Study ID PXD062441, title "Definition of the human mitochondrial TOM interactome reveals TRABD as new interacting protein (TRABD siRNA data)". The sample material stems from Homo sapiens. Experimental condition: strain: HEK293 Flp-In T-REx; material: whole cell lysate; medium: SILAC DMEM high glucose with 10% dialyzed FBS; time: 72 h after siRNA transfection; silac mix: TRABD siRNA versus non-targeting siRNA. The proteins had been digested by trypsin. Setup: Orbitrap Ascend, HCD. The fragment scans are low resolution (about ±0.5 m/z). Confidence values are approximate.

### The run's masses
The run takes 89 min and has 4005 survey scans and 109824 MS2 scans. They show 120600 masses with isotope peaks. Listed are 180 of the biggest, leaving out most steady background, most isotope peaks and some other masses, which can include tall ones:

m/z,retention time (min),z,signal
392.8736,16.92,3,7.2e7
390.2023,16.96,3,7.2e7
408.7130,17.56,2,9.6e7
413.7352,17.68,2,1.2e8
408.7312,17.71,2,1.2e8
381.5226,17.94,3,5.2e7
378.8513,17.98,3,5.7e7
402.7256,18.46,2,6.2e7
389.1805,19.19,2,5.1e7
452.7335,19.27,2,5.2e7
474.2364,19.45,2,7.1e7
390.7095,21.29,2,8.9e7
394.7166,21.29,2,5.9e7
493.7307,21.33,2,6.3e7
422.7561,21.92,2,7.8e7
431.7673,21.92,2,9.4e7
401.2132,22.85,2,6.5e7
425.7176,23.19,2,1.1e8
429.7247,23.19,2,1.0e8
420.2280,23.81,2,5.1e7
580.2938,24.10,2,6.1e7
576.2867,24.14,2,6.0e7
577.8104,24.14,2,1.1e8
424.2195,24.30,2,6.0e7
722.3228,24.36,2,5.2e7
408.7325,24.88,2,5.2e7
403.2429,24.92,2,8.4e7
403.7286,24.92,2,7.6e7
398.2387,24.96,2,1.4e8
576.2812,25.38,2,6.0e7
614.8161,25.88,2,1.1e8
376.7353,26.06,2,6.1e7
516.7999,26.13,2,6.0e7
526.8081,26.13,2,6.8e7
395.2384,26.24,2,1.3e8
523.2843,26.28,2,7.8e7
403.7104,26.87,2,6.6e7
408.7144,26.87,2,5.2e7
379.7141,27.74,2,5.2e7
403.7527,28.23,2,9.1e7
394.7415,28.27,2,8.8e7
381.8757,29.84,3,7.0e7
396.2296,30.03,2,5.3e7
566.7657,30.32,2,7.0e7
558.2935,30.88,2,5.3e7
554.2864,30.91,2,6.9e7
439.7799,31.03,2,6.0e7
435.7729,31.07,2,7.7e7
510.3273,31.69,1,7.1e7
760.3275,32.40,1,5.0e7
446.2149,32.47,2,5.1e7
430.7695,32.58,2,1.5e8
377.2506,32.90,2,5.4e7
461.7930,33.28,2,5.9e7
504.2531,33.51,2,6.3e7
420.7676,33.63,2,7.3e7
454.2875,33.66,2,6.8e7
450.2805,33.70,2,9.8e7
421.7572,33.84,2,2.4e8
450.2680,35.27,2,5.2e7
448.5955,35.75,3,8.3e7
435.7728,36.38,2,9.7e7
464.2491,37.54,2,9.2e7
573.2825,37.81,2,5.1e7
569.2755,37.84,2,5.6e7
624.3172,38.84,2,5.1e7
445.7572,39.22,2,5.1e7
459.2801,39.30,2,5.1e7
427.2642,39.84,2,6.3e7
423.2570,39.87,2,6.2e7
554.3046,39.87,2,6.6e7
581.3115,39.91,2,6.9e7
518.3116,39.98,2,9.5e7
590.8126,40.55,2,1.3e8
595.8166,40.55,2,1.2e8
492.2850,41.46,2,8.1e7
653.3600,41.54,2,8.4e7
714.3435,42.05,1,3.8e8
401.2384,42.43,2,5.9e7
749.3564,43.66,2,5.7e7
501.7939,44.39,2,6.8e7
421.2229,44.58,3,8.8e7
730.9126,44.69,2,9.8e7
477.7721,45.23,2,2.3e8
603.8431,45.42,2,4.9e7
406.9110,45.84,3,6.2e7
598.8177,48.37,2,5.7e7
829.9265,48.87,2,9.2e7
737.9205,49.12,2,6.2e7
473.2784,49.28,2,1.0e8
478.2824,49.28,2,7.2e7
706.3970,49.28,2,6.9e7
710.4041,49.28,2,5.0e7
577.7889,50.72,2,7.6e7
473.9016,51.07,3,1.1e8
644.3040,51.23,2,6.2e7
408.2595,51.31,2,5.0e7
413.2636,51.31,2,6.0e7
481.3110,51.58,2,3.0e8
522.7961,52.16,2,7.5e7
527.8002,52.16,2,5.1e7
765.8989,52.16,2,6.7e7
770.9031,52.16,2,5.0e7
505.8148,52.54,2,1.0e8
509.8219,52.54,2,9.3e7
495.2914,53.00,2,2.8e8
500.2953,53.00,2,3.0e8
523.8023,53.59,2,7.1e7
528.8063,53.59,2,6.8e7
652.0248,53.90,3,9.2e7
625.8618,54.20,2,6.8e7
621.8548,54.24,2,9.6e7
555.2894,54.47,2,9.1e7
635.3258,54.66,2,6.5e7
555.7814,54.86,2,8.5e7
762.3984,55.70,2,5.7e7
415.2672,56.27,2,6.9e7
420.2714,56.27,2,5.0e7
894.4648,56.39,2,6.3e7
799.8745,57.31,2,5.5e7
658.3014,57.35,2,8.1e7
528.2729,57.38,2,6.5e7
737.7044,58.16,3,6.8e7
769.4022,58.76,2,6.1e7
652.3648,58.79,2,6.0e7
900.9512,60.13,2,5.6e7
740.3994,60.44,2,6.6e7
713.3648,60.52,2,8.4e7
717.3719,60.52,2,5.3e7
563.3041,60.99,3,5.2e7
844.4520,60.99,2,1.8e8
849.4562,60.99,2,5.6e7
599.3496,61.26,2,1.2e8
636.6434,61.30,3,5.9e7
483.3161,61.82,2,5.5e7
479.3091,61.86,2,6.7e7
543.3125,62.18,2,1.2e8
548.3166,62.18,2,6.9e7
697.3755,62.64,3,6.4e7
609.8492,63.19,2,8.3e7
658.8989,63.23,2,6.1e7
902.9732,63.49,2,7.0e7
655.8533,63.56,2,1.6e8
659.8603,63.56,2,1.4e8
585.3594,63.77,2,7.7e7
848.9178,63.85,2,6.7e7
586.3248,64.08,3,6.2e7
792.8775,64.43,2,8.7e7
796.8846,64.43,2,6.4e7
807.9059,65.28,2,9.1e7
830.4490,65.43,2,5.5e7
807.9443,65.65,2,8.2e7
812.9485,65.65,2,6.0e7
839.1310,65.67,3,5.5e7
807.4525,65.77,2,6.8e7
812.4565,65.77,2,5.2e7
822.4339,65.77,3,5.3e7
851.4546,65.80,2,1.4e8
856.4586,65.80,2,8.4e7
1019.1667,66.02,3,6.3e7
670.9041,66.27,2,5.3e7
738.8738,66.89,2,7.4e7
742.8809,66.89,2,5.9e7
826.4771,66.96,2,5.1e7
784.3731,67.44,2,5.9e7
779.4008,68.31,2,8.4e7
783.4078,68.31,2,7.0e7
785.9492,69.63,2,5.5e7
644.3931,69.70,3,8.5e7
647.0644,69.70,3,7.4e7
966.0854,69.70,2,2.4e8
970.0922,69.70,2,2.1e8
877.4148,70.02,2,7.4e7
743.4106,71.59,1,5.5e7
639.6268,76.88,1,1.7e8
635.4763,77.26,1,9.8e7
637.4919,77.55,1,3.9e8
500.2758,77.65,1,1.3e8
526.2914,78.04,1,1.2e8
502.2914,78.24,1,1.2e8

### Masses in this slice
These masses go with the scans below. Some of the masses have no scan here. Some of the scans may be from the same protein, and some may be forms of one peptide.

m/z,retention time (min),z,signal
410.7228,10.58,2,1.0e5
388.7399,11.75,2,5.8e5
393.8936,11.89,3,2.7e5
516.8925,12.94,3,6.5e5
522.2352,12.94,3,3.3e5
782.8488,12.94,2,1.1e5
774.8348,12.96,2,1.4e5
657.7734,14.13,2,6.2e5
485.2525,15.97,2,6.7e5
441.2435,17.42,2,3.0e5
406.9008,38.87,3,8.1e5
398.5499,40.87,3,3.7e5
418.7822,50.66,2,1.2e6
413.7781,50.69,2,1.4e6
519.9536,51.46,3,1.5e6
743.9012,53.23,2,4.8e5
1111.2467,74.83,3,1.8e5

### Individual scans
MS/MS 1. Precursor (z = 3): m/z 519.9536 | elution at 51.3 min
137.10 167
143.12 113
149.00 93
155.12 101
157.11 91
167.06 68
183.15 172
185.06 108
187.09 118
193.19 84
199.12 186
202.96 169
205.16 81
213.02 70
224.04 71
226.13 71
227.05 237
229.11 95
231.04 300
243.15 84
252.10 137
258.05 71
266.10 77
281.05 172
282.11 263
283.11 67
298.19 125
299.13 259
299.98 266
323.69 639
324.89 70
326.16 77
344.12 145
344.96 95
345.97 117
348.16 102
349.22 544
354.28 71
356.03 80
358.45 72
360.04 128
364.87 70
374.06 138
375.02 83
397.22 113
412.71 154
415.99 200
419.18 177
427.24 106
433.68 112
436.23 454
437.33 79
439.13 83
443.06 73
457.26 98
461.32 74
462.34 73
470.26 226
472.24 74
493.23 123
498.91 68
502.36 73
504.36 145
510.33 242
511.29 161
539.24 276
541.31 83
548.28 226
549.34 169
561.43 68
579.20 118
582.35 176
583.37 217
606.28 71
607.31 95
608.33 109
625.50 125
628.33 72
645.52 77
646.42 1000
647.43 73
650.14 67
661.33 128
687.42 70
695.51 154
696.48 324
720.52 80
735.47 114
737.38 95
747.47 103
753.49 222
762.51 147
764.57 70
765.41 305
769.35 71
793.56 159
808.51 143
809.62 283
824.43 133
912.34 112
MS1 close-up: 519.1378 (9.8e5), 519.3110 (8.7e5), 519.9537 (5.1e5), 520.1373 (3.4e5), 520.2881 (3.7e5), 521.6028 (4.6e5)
Ion assignments: 155.12 [y1 +K[Label:13C(6)15N(2)]]; 252.10 [y2 +P]; 349.22 [y3 +P]; 436.23 [y4 +S]; 549.34 [y5 +L]; 646.42 [y6 +P]; 323.69 [y6++]; 793.56 [y7 +F]; 397.22 [y7++]; 510.33 [y9++ +PE]; 224.04 [b2 +SK[Label:13C(6)15N(2)]]; 539.24 [b5 +ESV]; 765.41 [b7 +PE]; 137.10 [y1-H2O]; 419.18 [y4-NH3]; 628.33 [y6-H2O]; 608.33 [a6]; 437.33 [y4 isotope]; 647.43 [y6 isotope]
ID: SK[Label:13C(6)15N(2)]ESVPEFPLSPPK[Label:13C(6)15N(2)] (near certain, 99%)
Protein: Stathmin (STMN1, P16949)

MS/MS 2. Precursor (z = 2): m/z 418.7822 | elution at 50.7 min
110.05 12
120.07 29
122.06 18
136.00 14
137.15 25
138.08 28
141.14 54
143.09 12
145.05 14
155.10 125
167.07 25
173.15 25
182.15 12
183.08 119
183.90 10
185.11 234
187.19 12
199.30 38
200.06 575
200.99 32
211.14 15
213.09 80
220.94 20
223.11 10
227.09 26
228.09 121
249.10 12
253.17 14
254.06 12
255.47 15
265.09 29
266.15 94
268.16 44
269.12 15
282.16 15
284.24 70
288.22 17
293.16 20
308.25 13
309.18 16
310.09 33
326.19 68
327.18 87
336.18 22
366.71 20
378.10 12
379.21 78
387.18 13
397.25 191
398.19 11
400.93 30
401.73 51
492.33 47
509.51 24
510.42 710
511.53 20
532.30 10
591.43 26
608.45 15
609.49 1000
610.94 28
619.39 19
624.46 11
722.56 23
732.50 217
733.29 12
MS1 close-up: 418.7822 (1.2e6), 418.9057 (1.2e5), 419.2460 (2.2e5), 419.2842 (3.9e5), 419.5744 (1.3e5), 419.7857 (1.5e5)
Ion assignments: 185.11 [y1 +R[Label:13C(6)15N(4)]]; 284.24 [y2 +V]; 397.25 [y3 +L]; 510.42 [y4 +L]; 609.49 [y5 +V]; 722.56 [y6 +L]; 228.09 [b2 +NL]; 327.18 [b3 +V]; 167.07 [y1-H2O]; 266.15 [y2-H2O]; 379.21 [y3-H2O]; 492.33 [y4-H2O]; 591.43 [y5-H2O]; 310.09 [b3-NH3]; 200.06 [a2]; 398.19 [y3 isotope]; 511.53 [y4 isotope]
ID: NLVLLVR[Label:13C(6)15N(4)] (near certain, 99%)
Protein: Large ribosomal subunit protein mL46 (MRPL46, Q9H2W6)

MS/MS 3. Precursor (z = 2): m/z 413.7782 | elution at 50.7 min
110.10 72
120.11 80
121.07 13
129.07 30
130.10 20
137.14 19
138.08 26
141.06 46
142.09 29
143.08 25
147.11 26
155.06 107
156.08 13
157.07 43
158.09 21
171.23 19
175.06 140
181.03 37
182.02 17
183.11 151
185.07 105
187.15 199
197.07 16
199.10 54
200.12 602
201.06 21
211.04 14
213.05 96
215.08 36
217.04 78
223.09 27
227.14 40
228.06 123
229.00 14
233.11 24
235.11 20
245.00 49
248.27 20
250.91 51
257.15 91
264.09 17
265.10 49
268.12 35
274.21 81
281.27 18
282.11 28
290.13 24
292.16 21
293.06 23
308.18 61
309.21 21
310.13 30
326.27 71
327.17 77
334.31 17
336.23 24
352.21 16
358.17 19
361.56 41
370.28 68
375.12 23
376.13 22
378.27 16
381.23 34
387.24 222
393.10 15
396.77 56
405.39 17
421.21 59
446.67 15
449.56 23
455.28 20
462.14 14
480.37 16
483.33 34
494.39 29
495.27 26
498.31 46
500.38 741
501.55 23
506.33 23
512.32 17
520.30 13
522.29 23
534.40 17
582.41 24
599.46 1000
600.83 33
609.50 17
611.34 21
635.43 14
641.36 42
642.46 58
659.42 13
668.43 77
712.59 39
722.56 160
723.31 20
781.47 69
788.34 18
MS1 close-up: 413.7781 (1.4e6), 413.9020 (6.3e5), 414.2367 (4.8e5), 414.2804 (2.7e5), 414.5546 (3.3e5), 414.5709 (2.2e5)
Against scan 2, the neutral mass is about 10.01 Da lighter. Recurring here: that scan's b2 and b3. Moved by the same mass: that scan's y1 to 175.06, y2 to 274.21, y3 to 387.24, y4 to 500.38, y5 to 599.46.
Ion assignments: 175.06 [y1 +R]; 274.21 [y2 +V]; 387.24 [y3 +L]; 500.38 [y4 +L]; 599.46 [y5 +V]; 228.06 [b2 +NL]; 327.17 [b3 +V]; 157.07 [y1-H2O]; 257.15 [y2-NH3]; 483.33 [y4-NH3]; 582.41 [y5-NH3]; 310.13 [b3-NH3]; 200.12 [a2]; 501.55 [y4 isotope]
ID: NLVLLVR (near certain, 99%)
Protein: Large ribosomal subunit protein mL46 (MRPL46, Q9H2W6)

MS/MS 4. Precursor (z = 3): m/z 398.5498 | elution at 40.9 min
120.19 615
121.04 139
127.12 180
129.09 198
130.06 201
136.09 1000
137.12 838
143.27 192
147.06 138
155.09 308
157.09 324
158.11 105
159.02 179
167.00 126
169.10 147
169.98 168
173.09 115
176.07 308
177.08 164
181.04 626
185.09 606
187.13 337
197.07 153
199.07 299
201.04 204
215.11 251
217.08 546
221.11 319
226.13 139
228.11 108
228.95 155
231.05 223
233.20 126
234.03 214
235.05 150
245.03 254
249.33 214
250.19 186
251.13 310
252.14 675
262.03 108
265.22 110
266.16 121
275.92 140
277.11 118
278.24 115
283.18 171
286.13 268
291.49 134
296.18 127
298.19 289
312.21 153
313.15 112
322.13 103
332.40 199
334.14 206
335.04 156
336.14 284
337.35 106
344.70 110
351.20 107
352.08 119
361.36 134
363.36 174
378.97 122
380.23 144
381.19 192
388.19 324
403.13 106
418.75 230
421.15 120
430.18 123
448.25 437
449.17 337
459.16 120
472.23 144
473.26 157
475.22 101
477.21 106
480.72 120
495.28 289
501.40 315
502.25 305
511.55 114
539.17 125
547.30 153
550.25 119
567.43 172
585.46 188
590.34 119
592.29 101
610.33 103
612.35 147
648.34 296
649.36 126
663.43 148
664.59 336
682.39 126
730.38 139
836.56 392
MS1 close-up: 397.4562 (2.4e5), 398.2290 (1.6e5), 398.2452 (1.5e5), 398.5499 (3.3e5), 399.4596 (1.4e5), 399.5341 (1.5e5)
Ion assignments: 155.09 [y1 +K[Label:13C(6)15N(2)]]; 252.14 [y2 +P]; 388.19 [y3 +K[Label:13C(6)15N(2)]]; 501.40 [y4 +L]; 664.59 [y5 +Y]; 836.56 [y7 +GD]; 418.75 [y7++]; 245.03 [b2 +DE]; 217.08 [a2]; 136.09 [Imm-Y]
ID: DELGDYLK[Label:13C(6)15N(2)]PK[Label:13C(6)15N(2)] (near certain, 99%)
Protein: Large ribosomal subunit protein mL46 (MRPL46, Q9H2W6)

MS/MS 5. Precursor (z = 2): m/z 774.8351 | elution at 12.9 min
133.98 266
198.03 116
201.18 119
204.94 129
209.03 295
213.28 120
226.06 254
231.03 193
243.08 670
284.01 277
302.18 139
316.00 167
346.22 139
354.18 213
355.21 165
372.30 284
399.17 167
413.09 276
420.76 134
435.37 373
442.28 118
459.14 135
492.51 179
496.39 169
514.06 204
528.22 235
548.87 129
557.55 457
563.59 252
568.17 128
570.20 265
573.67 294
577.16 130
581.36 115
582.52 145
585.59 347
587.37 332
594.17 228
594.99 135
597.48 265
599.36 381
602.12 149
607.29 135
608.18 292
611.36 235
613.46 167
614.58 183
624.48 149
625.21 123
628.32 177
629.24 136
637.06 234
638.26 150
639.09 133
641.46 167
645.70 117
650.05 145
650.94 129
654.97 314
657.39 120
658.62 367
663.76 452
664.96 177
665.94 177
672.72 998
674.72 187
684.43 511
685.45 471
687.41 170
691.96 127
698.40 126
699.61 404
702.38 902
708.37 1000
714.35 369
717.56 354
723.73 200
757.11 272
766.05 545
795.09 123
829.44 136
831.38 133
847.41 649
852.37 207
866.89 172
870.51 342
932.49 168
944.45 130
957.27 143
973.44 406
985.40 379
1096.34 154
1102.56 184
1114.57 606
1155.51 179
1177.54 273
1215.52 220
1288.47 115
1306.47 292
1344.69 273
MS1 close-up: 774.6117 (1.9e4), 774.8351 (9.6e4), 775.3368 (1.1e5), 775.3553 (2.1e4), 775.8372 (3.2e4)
Ion assignments: 133.98 [y1 +D]; 435.37 [y4 +TEA]; 847.41 [y8]; 1177.54 [y11 +SKD]; 1306.47 [y12 +E]; 243.08 [b2 +NK]; 372.30 [b3 +E]; 459.14 [b4 +S]; 587.37 [b5 +K]; 702.38 [b6 +D]; 870.51 [b8 +PA]; 985.40 [b9 +D]; 1114.57 [b10 +E]; 1215.52 [b11 +T]; 1344.69 [b12 +E]; 708.37 [b13++ +A]; 944.45 [y9-H2O]; 354.18 [b3-H2O]; 442.28 [b4-NH3]; 684.43 [b6-H2O]; 766.05 [p-H2O++]
ID: NKESKDPADETEAD (near certain, 99%)
Protein: Stathmin (STMN1, P16949)

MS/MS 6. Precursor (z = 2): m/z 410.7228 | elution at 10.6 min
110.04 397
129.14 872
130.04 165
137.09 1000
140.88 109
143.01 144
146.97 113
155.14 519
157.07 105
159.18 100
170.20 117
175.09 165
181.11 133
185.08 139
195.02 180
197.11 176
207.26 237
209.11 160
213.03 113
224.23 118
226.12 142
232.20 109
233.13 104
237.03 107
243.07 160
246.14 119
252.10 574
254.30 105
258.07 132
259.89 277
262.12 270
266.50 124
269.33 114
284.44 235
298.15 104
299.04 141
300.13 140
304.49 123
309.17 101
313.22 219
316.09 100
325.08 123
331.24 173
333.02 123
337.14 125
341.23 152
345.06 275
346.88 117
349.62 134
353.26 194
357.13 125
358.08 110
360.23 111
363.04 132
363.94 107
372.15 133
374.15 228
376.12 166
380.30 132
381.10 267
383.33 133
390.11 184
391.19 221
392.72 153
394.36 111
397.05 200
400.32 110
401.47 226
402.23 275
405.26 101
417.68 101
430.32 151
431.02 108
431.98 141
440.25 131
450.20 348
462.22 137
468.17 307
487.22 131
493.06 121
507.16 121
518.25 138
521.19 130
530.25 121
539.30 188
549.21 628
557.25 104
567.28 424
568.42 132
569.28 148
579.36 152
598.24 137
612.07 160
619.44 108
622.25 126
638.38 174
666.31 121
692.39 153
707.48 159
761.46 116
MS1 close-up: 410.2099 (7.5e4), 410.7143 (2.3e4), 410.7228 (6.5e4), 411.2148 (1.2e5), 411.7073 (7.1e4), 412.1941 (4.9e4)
Ion assignments: 155.14 [y1 +K[Label:13C(6)15N(2)]]; 353.26 [y3 +VV]; 440.25 [y4 +S]; 569.28 [y5 +E]; 252.10 [b2 +HN]; 381.10 [b3 +E]; 468.17 [b4 +S]; 567.28 [b5 +V]; 666.31 [b6 +V]; 137.09 [y1-H2O]; 450.20 [b4-H2O]; 549.21 [b5-H2O]; 568.42 [b5 isotope]
ID: HNESVVK[Label:13C(6)15N(2)] (very likely, 95%)
Protein: 26S proteasome non-ATPase regulatory subunit 14 (PSMD14, O00487)

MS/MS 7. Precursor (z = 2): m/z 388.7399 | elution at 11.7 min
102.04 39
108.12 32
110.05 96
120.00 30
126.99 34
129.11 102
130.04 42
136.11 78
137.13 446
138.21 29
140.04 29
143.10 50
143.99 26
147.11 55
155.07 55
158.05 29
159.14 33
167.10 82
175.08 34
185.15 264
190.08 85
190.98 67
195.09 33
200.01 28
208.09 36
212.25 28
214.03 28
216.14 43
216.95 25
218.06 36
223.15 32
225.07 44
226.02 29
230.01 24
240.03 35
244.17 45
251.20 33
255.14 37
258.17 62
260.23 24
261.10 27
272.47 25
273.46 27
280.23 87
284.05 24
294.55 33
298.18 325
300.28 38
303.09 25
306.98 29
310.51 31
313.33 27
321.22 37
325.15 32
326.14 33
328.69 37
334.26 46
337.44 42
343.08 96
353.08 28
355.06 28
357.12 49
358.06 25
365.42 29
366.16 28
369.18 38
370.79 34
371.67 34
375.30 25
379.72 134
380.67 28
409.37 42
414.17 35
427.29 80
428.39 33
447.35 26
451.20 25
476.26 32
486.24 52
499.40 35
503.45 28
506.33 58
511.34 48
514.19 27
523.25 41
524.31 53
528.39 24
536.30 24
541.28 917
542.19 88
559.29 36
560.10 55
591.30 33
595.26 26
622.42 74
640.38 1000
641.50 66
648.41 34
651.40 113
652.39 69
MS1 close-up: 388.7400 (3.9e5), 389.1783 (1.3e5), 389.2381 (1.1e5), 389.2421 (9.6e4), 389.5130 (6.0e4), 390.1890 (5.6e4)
Ion assignments: 185.15 [y1 +R[Label:13C(6)15N(4)]]; 298.18 [y2 +L]; 369.18 [y3 +A]; 640.38 [y6 +AEA]; 208.09 [b2 +K[Label:13C(6)15N(2)]A]; 167.10 [y1-H2O]; 280.23 [y2-H2O]; 190.08 [b2-H2O]; 379.72 [p-H2O++]; 641.50 [y6 isotope]
ID: K[Label:13C(6)15N(2)]AEAALR[Label:13C(6)15N(4)] (near certain, 99%)
Protein: KAT8 regulatory NSL complex subunit 1 (KANSL1, Q7Z3B3)

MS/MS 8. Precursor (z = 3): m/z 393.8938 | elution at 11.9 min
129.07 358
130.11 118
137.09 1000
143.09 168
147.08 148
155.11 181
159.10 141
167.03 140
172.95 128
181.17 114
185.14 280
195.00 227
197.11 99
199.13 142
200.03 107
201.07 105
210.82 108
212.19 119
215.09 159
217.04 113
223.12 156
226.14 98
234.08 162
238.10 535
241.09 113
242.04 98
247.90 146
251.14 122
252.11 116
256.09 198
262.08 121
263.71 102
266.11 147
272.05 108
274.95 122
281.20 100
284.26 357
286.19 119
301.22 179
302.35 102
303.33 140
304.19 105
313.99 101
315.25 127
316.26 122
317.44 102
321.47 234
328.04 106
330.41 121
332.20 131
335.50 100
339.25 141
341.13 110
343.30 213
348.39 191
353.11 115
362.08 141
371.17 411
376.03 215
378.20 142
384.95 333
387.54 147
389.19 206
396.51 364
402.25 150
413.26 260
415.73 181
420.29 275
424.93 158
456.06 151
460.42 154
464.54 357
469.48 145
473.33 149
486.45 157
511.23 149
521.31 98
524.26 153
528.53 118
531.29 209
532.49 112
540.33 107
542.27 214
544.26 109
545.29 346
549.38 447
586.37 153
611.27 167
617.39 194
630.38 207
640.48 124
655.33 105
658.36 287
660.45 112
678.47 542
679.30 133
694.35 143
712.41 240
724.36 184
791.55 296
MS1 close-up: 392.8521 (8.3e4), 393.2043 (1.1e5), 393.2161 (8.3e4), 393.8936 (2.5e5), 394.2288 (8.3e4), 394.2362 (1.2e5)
Ion assignments: 155.11 [y1 +K[Label:13C(6)15N(2)]]; 420.29 [y3 +VR[Label:13C(6)15N(4)]]; 549.38 [y4 +E]; 678.47 [y5 +E]; 791.55 [y6 +I]; 396.51 [y6++]; 464.54 [y7++ +H]; 389.19 [b3 +DK[Label:13C(6)15N(2)]H]; 137.09 [y1-H2O]; 679.30 [y5 isotope]
ID: DK[Label:13C(6)15N(2)]HIEEVR[Label:13C(6)15N(4)]K[Label:13C(6)15N(2)] (near certain, 99%)
Protein: Stathmin (STMN1, P16949)

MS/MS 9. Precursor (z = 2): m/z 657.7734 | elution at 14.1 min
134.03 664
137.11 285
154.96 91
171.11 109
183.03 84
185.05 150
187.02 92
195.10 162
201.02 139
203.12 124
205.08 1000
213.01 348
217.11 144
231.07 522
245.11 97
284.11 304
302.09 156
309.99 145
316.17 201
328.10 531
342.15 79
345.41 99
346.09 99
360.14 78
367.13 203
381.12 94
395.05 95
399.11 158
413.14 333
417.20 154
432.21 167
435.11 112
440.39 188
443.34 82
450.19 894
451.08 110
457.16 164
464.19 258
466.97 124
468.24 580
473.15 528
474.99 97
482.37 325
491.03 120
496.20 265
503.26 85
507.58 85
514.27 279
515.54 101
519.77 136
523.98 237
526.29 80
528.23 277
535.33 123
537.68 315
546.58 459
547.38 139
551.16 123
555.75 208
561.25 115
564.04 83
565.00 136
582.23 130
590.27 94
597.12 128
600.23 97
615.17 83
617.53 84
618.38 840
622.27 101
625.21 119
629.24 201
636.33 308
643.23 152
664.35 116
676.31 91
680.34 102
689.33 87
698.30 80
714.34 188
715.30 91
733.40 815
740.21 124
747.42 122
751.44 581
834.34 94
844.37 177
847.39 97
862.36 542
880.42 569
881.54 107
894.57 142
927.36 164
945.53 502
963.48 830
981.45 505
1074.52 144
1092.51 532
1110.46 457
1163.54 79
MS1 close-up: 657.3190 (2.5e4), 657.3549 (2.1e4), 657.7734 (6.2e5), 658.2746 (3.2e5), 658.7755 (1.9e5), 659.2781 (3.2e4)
Against scan 5, the neutral mass is about 234.12 Da lighter. Shared peaks include scan 5's y1, y4 and y8. Shifted by that mass: that scan's b6 to 468.24 (b4 here), b8 to 636.33 (b6 here), b9 to 751.44 (b7 here), b10 to 880.42 (b8 here), b11 to 981.45 (b9 here).
Ion assignments: 134.03 [y1 +D]; 205.08 [y2 +A]; 435.11 [y4 +TE]; 847.39 [y8]; 217.11 [b2 +ES]; 468.24 [b4 +K[Label:13C(6)15N(2)]D]; 636.33 [b6 +PA]; 751.44 [b7 +D]; 880.42 [b8 +E]; 981.45 [b9 +T]; 1110.46 [b10 +E]; 316.17 [y3-H2O]; 417.20 [y4-H2O]; 450.19 [b4-H2O]; 862.36 [b8-H2O]; 963.48 [b9-H2O]; 1092.51 [b10-H2O]; 1163.54 [b11-H2O]; 451.08 [b4-H2O isotope]; 881.54 [b8 isotope]
ID: ESK[Label:13C(6)15N(2)]DPADETEAD (near certain, 99%)
Protein: Stathmin (STMN1, P16949)

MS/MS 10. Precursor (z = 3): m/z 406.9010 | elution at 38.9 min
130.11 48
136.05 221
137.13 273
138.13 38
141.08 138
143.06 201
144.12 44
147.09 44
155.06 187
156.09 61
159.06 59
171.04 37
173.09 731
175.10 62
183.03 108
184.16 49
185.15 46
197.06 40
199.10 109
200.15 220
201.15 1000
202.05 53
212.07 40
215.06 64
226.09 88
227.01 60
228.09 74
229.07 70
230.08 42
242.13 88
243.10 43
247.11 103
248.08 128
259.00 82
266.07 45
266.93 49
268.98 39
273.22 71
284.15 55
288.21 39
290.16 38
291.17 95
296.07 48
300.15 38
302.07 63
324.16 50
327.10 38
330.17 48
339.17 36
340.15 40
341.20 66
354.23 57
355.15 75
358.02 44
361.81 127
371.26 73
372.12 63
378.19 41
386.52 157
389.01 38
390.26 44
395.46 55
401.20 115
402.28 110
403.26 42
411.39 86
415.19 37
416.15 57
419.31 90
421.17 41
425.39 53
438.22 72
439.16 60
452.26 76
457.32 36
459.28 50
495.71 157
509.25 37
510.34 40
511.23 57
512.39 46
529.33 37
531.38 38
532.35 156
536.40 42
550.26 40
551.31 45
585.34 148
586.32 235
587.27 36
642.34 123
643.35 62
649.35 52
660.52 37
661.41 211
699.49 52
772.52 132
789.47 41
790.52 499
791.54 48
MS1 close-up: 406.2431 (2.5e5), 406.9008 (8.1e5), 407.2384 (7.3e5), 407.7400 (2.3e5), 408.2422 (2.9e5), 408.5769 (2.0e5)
Ion assignments: 155.06 [y1 +K[Label:13C(6)15N(2)]]; 291.17 [y2 +K[Label:13C(6)15N(2)]]; 419.31 [y3 +Q]; 532.35 [y4 +I]; 661.41 [y5 +E]; 790.52 [y6 +E]; 495.71 [y8++ +SL]; 137.13 [y1-H2O]; 201.15 [a2]; 791.54 [y6 isotope]
ID: DLSLEEIQK[Label:13C(6)15N(2)]K[Label:13C(6)15N(2)] (near certain, 99%)
Protein: Stathmin (STMN1, P16949) (or a close relative)

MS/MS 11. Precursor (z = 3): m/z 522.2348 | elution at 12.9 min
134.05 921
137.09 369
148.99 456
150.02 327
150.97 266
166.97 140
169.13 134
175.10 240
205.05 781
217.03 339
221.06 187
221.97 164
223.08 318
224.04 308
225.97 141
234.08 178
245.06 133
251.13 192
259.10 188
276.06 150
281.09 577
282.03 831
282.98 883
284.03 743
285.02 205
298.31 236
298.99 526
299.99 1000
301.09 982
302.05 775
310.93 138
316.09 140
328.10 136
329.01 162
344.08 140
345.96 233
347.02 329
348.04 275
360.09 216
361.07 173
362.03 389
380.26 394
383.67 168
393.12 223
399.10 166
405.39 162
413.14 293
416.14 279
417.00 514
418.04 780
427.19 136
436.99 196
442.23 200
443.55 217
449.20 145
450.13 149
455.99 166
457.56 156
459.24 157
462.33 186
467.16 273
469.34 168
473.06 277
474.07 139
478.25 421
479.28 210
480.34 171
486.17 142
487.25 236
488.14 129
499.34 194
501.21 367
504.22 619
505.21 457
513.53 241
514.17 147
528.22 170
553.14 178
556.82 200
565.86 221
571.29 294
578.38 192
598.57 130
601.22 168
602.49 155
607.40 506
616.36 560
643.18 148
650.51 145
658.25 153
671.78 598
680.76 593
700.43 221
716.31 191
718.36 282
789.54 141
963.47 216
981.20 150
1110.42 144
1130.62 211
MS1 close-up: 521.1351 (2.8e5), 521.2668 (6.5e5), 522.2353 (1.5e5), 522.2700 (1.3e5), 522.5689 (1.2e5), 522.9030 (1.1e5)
Compared with scan 5, this peptide measures about 16.03 Da heavier. Shared peaks include scan 5's y1. Moved by the same mass, divided by the ion's charge: scan 5's b6 to 718.36, b10 to 1130.62, b13++ to 716.31.
Ion assignments: 134.05 [y1 +D]; 205.05 [y2 +A]; 251.13 [b2 +NK[Label:13C(6)15N(2)]]; 380.26 [b3 +E]; 467.16 [b4 +S]; 718.36 [b6 +K[Label:13C(6)15N(2)]D]; 501.21 [b9++ +PAD]; 1130.62 [b10 +E]; 565.86 [b10++]; 616.36 [b11++ +T]; 680.76 [b12++ +E]; 716.31 [b13++ +A]; 316.09 [y3-H2O]; 449.20 [b4-H2O]; 700.43 [b6-H2O]; 223.08 [a2]; 234.08 [b4++ or b2-NH3]
ID: NK[Label:13C(6)15N(2)]ESK[Label:13C(6)15N(2)]DPADETEAD (near certain, 99%)
Protein: Stathmin (STMN1, P16949)

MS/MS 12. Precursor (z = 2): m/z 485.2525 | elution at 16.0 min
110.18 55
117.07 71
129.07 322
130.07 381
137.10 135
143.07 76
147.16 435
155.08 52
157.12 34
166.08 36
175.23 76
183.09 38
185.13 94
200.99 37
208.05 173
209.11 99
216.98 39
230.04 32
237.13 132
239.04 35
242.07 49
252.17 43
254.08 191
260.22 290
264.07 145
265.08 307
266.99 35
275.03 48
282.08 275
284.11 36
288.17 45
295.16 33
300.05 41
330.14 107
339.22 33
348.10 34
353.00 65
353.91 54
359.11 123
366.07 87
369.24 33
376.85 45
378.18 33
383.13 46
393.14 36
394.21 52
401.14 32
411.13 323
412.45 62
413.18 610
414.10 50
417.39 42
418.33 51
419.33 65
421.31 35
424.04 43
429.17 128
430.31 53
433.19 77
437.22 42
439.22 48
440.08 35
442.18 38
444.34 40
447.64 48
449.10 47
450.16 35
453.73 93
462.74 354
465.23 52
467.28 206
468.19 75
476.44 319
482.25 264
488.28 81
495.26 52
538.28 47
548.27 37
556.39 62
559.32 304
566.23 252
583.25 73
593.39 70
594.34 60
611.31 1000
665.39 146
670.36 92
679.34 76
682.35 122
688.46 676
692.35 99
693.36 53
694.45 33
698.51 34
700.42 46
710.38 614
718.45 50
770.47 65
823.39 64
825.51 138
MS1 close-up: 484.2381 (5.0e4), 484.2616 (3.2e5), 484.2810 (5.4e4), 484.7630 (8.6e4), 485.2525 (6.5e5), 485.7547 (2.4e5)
Ion assignments: 147.16 [y1 +K]; 260.22 [y2 +L]; 488.28 [y4 +EV]; 559.32 [y5 +A]; 688.46 [y6 +E]; 825.51 [y7 +H]; 413.18 [y7++]; 282.08 [b2 +[Carbamidomethyl]-SH]; 411.13 [b3 +E]; 482.25 [b4 +A]; 611.31 [b5 +E]; 710.38 [b6 +V]; 823.39 [b7 +L]; 129.07 [y1-H2O]; 670.36 [y6-H2O]; 264.07 [b2-H2O]; 393.14 [b3-H2O]; 692.35 [b6-H2O]; 117.07 [a1]; 254.08 [a2]; 383.13 [a3]; 682.35 [a6]; 476.44 [p-H2O++]; 110.18 [Imm-H]; 693.36 [b6-H2O isotope]
ID: [Carbamidomethyl]-SHEAEVLK (very likely, 85%)
Protein: Stathmin (STMN1, P16949)

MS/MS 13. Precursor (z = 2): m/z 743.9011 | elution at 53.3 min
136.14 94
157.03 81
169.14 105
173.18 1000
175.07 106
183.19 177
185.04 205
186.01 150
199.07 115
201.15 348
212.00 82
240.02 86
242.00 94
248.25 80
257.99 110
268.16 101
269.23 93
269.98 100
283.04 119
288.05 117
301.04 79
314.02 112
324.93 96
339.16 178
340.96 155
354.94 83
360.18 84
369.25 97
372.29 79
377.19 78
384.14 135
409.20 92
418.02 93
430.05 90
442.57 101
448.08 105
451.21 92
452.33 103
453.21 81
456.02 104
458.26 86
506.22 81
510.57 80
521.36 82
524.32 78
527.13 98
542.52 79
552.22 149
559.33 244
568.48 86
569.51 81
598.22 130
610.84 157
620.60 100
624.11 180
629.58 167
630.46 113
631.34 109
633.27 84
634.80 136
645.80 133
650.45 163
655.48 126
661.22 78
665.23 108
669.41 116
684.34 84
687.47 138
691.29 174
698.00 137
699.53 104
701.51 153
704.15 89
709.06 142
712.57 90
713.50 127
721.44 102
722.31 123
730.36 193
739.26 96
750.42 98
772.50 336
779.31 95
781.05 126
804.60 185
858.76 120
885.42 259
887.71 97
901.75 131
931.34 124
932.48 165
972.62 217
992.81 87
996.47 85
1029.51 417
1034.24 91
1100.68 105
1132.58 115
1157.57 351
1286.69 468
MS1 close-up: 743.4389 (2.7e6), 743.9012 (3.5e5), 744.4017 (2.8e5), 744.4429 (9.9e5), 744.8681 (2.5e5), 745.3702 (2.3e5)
Ion assignments: 559.33 [y5]; 701.51 [y7 +AA]; 772.50 [y8 +A]; 885.42 [y9 +I]; 972.62 [y10 +S]; 1100.68 [y12 +AG]; 1157.57 [y13 +G]; 1286.69 [y14 +E]; 201.15 [b2 +TV]; 183.19 [b2-H2O]; 369.25 [b4-H2O]; 173.18 [a2]; 458.26 [b5 or y4]; 684.34 [y7-NH3 or y15-H2O++]; 1029.51 [y11 or b12]
ID: TVEGAGSIAAATGFVK[Label:13C(6)15N(2)] (near certain, 99%)
Protein: Alpha-synuclein (SNCA, P37840)

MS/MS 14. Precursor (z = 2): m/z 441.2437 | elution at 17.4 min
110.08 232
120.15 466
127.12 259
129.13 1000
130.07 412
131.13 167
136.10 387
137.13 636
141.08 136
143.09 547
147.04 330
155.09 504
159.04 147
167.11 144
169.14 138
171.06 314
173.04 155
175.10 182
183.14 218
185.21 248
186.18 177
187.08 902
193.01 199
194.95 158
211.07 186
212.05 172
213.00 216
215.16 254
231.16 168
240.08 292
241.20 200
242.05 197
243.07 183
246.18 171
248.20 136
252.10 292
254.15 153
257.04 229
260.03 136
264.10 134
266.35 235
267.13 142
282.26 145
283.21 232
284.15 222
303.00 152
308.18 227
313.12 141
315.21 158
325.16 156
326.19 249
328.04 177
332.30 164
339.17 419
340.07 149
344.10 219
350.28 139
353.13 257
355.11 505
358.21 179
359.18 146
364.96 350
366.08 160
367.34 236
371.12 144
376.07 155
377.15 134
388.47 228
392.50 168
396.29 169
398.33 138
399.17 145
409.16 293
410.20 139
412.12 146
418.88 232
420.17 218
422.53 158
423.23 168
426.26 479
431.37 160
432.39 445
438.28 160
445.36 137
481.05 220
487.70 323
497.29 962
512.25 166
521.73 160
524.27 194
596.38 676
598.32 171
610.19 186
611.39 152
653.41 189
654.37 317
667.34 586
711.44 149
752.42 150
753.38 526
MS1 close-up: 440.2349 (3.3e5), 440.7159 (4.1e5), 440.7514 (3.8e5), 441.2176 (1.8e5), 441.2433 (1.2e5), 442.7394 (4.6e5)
Ion assignments: 155.09 [y1 +K[Label:13C(6)15N(2)]]; 284.15 [y2 +E]; 355.11 [y3 +A]; 426.26 [y4 +A]; 497.29 [y5 +A]; 596.38 [y6 +V]; 752.42 [y8 +GV]; 187.08 [b2 +EG]; 598.32 [b7]; 137.13 [y1-H2O]; 169.14 [b2-H2O]; 438.28 [b5-H2O]; 159.04 [a2]; 432.39 [p-H2O++]
ID: EGVVAAAEK[Label:13C(6)15N(2)] (near certain, 99%)
Protein: Alpha-synuclein (SNCA, P37840) (or a close relative)

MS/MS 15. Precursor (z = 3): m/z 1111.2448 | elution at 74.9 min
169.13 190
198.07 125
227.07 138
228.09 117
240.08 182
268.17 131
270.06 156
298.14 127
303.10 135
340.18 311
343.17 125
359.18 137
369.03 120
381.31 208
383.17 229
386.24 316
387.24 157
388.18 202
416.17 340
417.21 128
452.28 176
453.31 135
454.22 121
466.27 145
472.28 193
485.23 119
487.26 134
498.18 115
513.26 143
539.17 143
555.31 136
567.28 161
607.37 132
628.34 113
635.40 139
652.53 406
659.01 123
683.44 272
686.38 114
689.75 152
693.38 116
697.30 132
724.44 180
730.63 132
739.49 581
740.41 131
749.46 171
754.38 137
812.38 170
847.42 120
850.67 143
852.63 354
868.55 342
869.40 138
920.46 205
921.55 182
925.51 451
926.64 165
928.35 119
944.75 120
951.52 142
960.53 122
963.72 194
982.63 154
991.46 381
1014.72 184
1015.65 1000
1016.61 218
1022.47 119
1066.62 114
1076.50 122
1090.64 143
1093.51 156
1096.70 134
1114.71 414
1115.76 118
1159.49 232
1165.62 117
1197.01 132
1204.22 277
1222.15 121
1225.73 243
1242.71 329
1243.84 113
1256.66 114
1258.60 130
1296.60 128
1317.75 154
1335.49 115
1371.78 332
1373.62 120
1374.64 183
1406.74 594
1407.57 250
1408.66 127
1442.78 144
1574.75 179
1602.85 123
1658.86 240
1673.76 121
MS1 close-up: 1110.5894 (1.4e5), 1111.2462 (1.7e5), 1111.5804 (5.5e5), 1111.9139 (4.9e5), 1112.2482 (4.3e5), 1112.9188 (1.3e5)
Ion assignments: 268.17 [y2 +LK[Label:13C(6)15N(2)]]; 381.31 [y3 +L]; 452.28 [y4 +A]; 652.53 [y6 +SL]; 739.49 [y7 +S]; 852.63 [y8 +I]; 1015.65 [y9 +Y]; 1114.71 [y10 +V]; 1242.71 [y11 +Q]; 1371.78 [y12 +E]; 686.38 [y12++]; 1442.78 [y13 +A]; 1658.86 [y15 +DT]; 963.72 [y18++ +PAV]; 1204.22 [y23++]; 416.17 [b5]; 513.26 [b6 +P]; 683.44 [b8 +GL]; 868.55 [b10 +GQ]; 925.51 [b11 +G]; 1022.47 [b12 +P]; 1406.74 [b16]; 1574.75 [b18 +PA]; 1673.76 [b19 +V]; 635.40 [y6-NH3]; 1096.70 [y10-H2O]; 1225.73 [y11-NH3]; 388.18 [a5]; 485.23 [a6]; 417.21 [b5 isotope]; 869.40 [b10 isotope]; 926.64 [b11 isotope]; 1016.61 [y9 isotope]; 1115.76 [y10 isotope]; 1243.84 [y11 isotope]; 1407.57 [b16 isotope]
ID: LGGGMPGLGQGPPTDAPAVDTAEQVYISSLALLK[Label:13C(6)15N(2)] (near certain, 99%)
Protein: 26S proteasome non-ATPase regulatory subunit 14 (PSMD14, O00487)

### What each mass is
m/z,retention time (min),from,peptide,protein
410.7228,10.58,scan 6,HNESVVK[Label:13C(6)15N(2)],PSMD14
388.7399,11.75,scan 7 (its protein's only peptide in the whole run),K[Label:13C(6)15N(2)]AEAALR[Label:13C(6)15N(4)],KANSL1 (rests on one peptide)
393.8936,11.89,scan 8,DK[Label:13C(6)15N(2)]HIEEVR[Label:13C(6)15N(4)]K[Label:13C(6)15N(2)],STMN1
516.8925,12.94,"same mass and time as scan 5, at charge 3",NKESKDPADETEAD,STMN1
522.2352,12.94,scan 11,NK[Label:13C(6)15N(2)]ESK[Label:13C(6)15N(2)]DPADETEAD,STMN1
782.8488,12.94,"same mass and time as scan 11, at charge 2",NK[Label:13C(6)15N(2)]ESK[Label:13C(6)15N(2)]DPADETEAD,STMN1
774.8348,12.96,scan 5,NKESKDPADETEAD,STMN1
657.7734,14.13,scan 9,ESK[Label:13C(6)15N(2)]DPADETEAD,STMN1
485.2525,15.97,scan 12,[Carbamidomethyl]-SHEAEVLK,STMN1
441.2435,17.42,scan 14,EGVVAAAEK[Label:13C(6)15N(2)],SNCA (or a close relative)
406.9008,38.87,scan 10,DLSLEEIQK[Label:13C(6)15N(2)]K[Label:13C(6)15N(2)],STMN1 (or a close relative)
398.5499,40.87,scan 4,DELGDYLK[Label:13C(6)15N(2)]PK[Label:13C(6)15N(2)],MRPL46
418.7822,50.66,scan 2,NLVLLVR[Label:13C(6)15N(4)],MRPL46
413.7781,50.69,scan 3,NLVLLVR,MRPL46
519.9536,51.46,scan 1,SK[Label:13C(6)15N(2)]ESVPEFPLSPPK[Label:13C(6)15N(2)],STMN1
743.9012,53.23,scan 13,TVEGAGSIAAATGFVK[Label:13C(6)15N(2)],SNCA
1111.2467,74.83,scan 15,LGGGMPGLGQGPPTDAPAVDTAEQVYISSLALLK[Label:13C(6)15N(2)],PSMD14

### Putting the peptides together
- Scans 1, 5, 8, 9, 10, 11 and 12: 6 peptides of Stathmin (STMN1, P16949). These scans cover residues 28-41, 44-53, 63-70 and 127-149 of its 149 residues. 1 of the peptides could also come from a close relative.
- Scans 2, 3 and 4: 2 peptides of Large ribosomal subunit protein mL46 (MRPL46, Q9H2W6). These scans cover residues 156-162 and 258-267 of its 279 residues.
- Scans 6 and 15: 2 peptides of 26S proteasome non-ATPase regulatory subunit 14 (PSMD14, O00487). These scans cover residues 7-40 and 240-246 of its 310 residues.
- Scans 13 and 14: 2 peptides of Alpha-synuclein (SNCA, P37840). These scans cover residues 13-21 and 81-96 of its 140 residues. 1 of the peptides could also come from a close relative.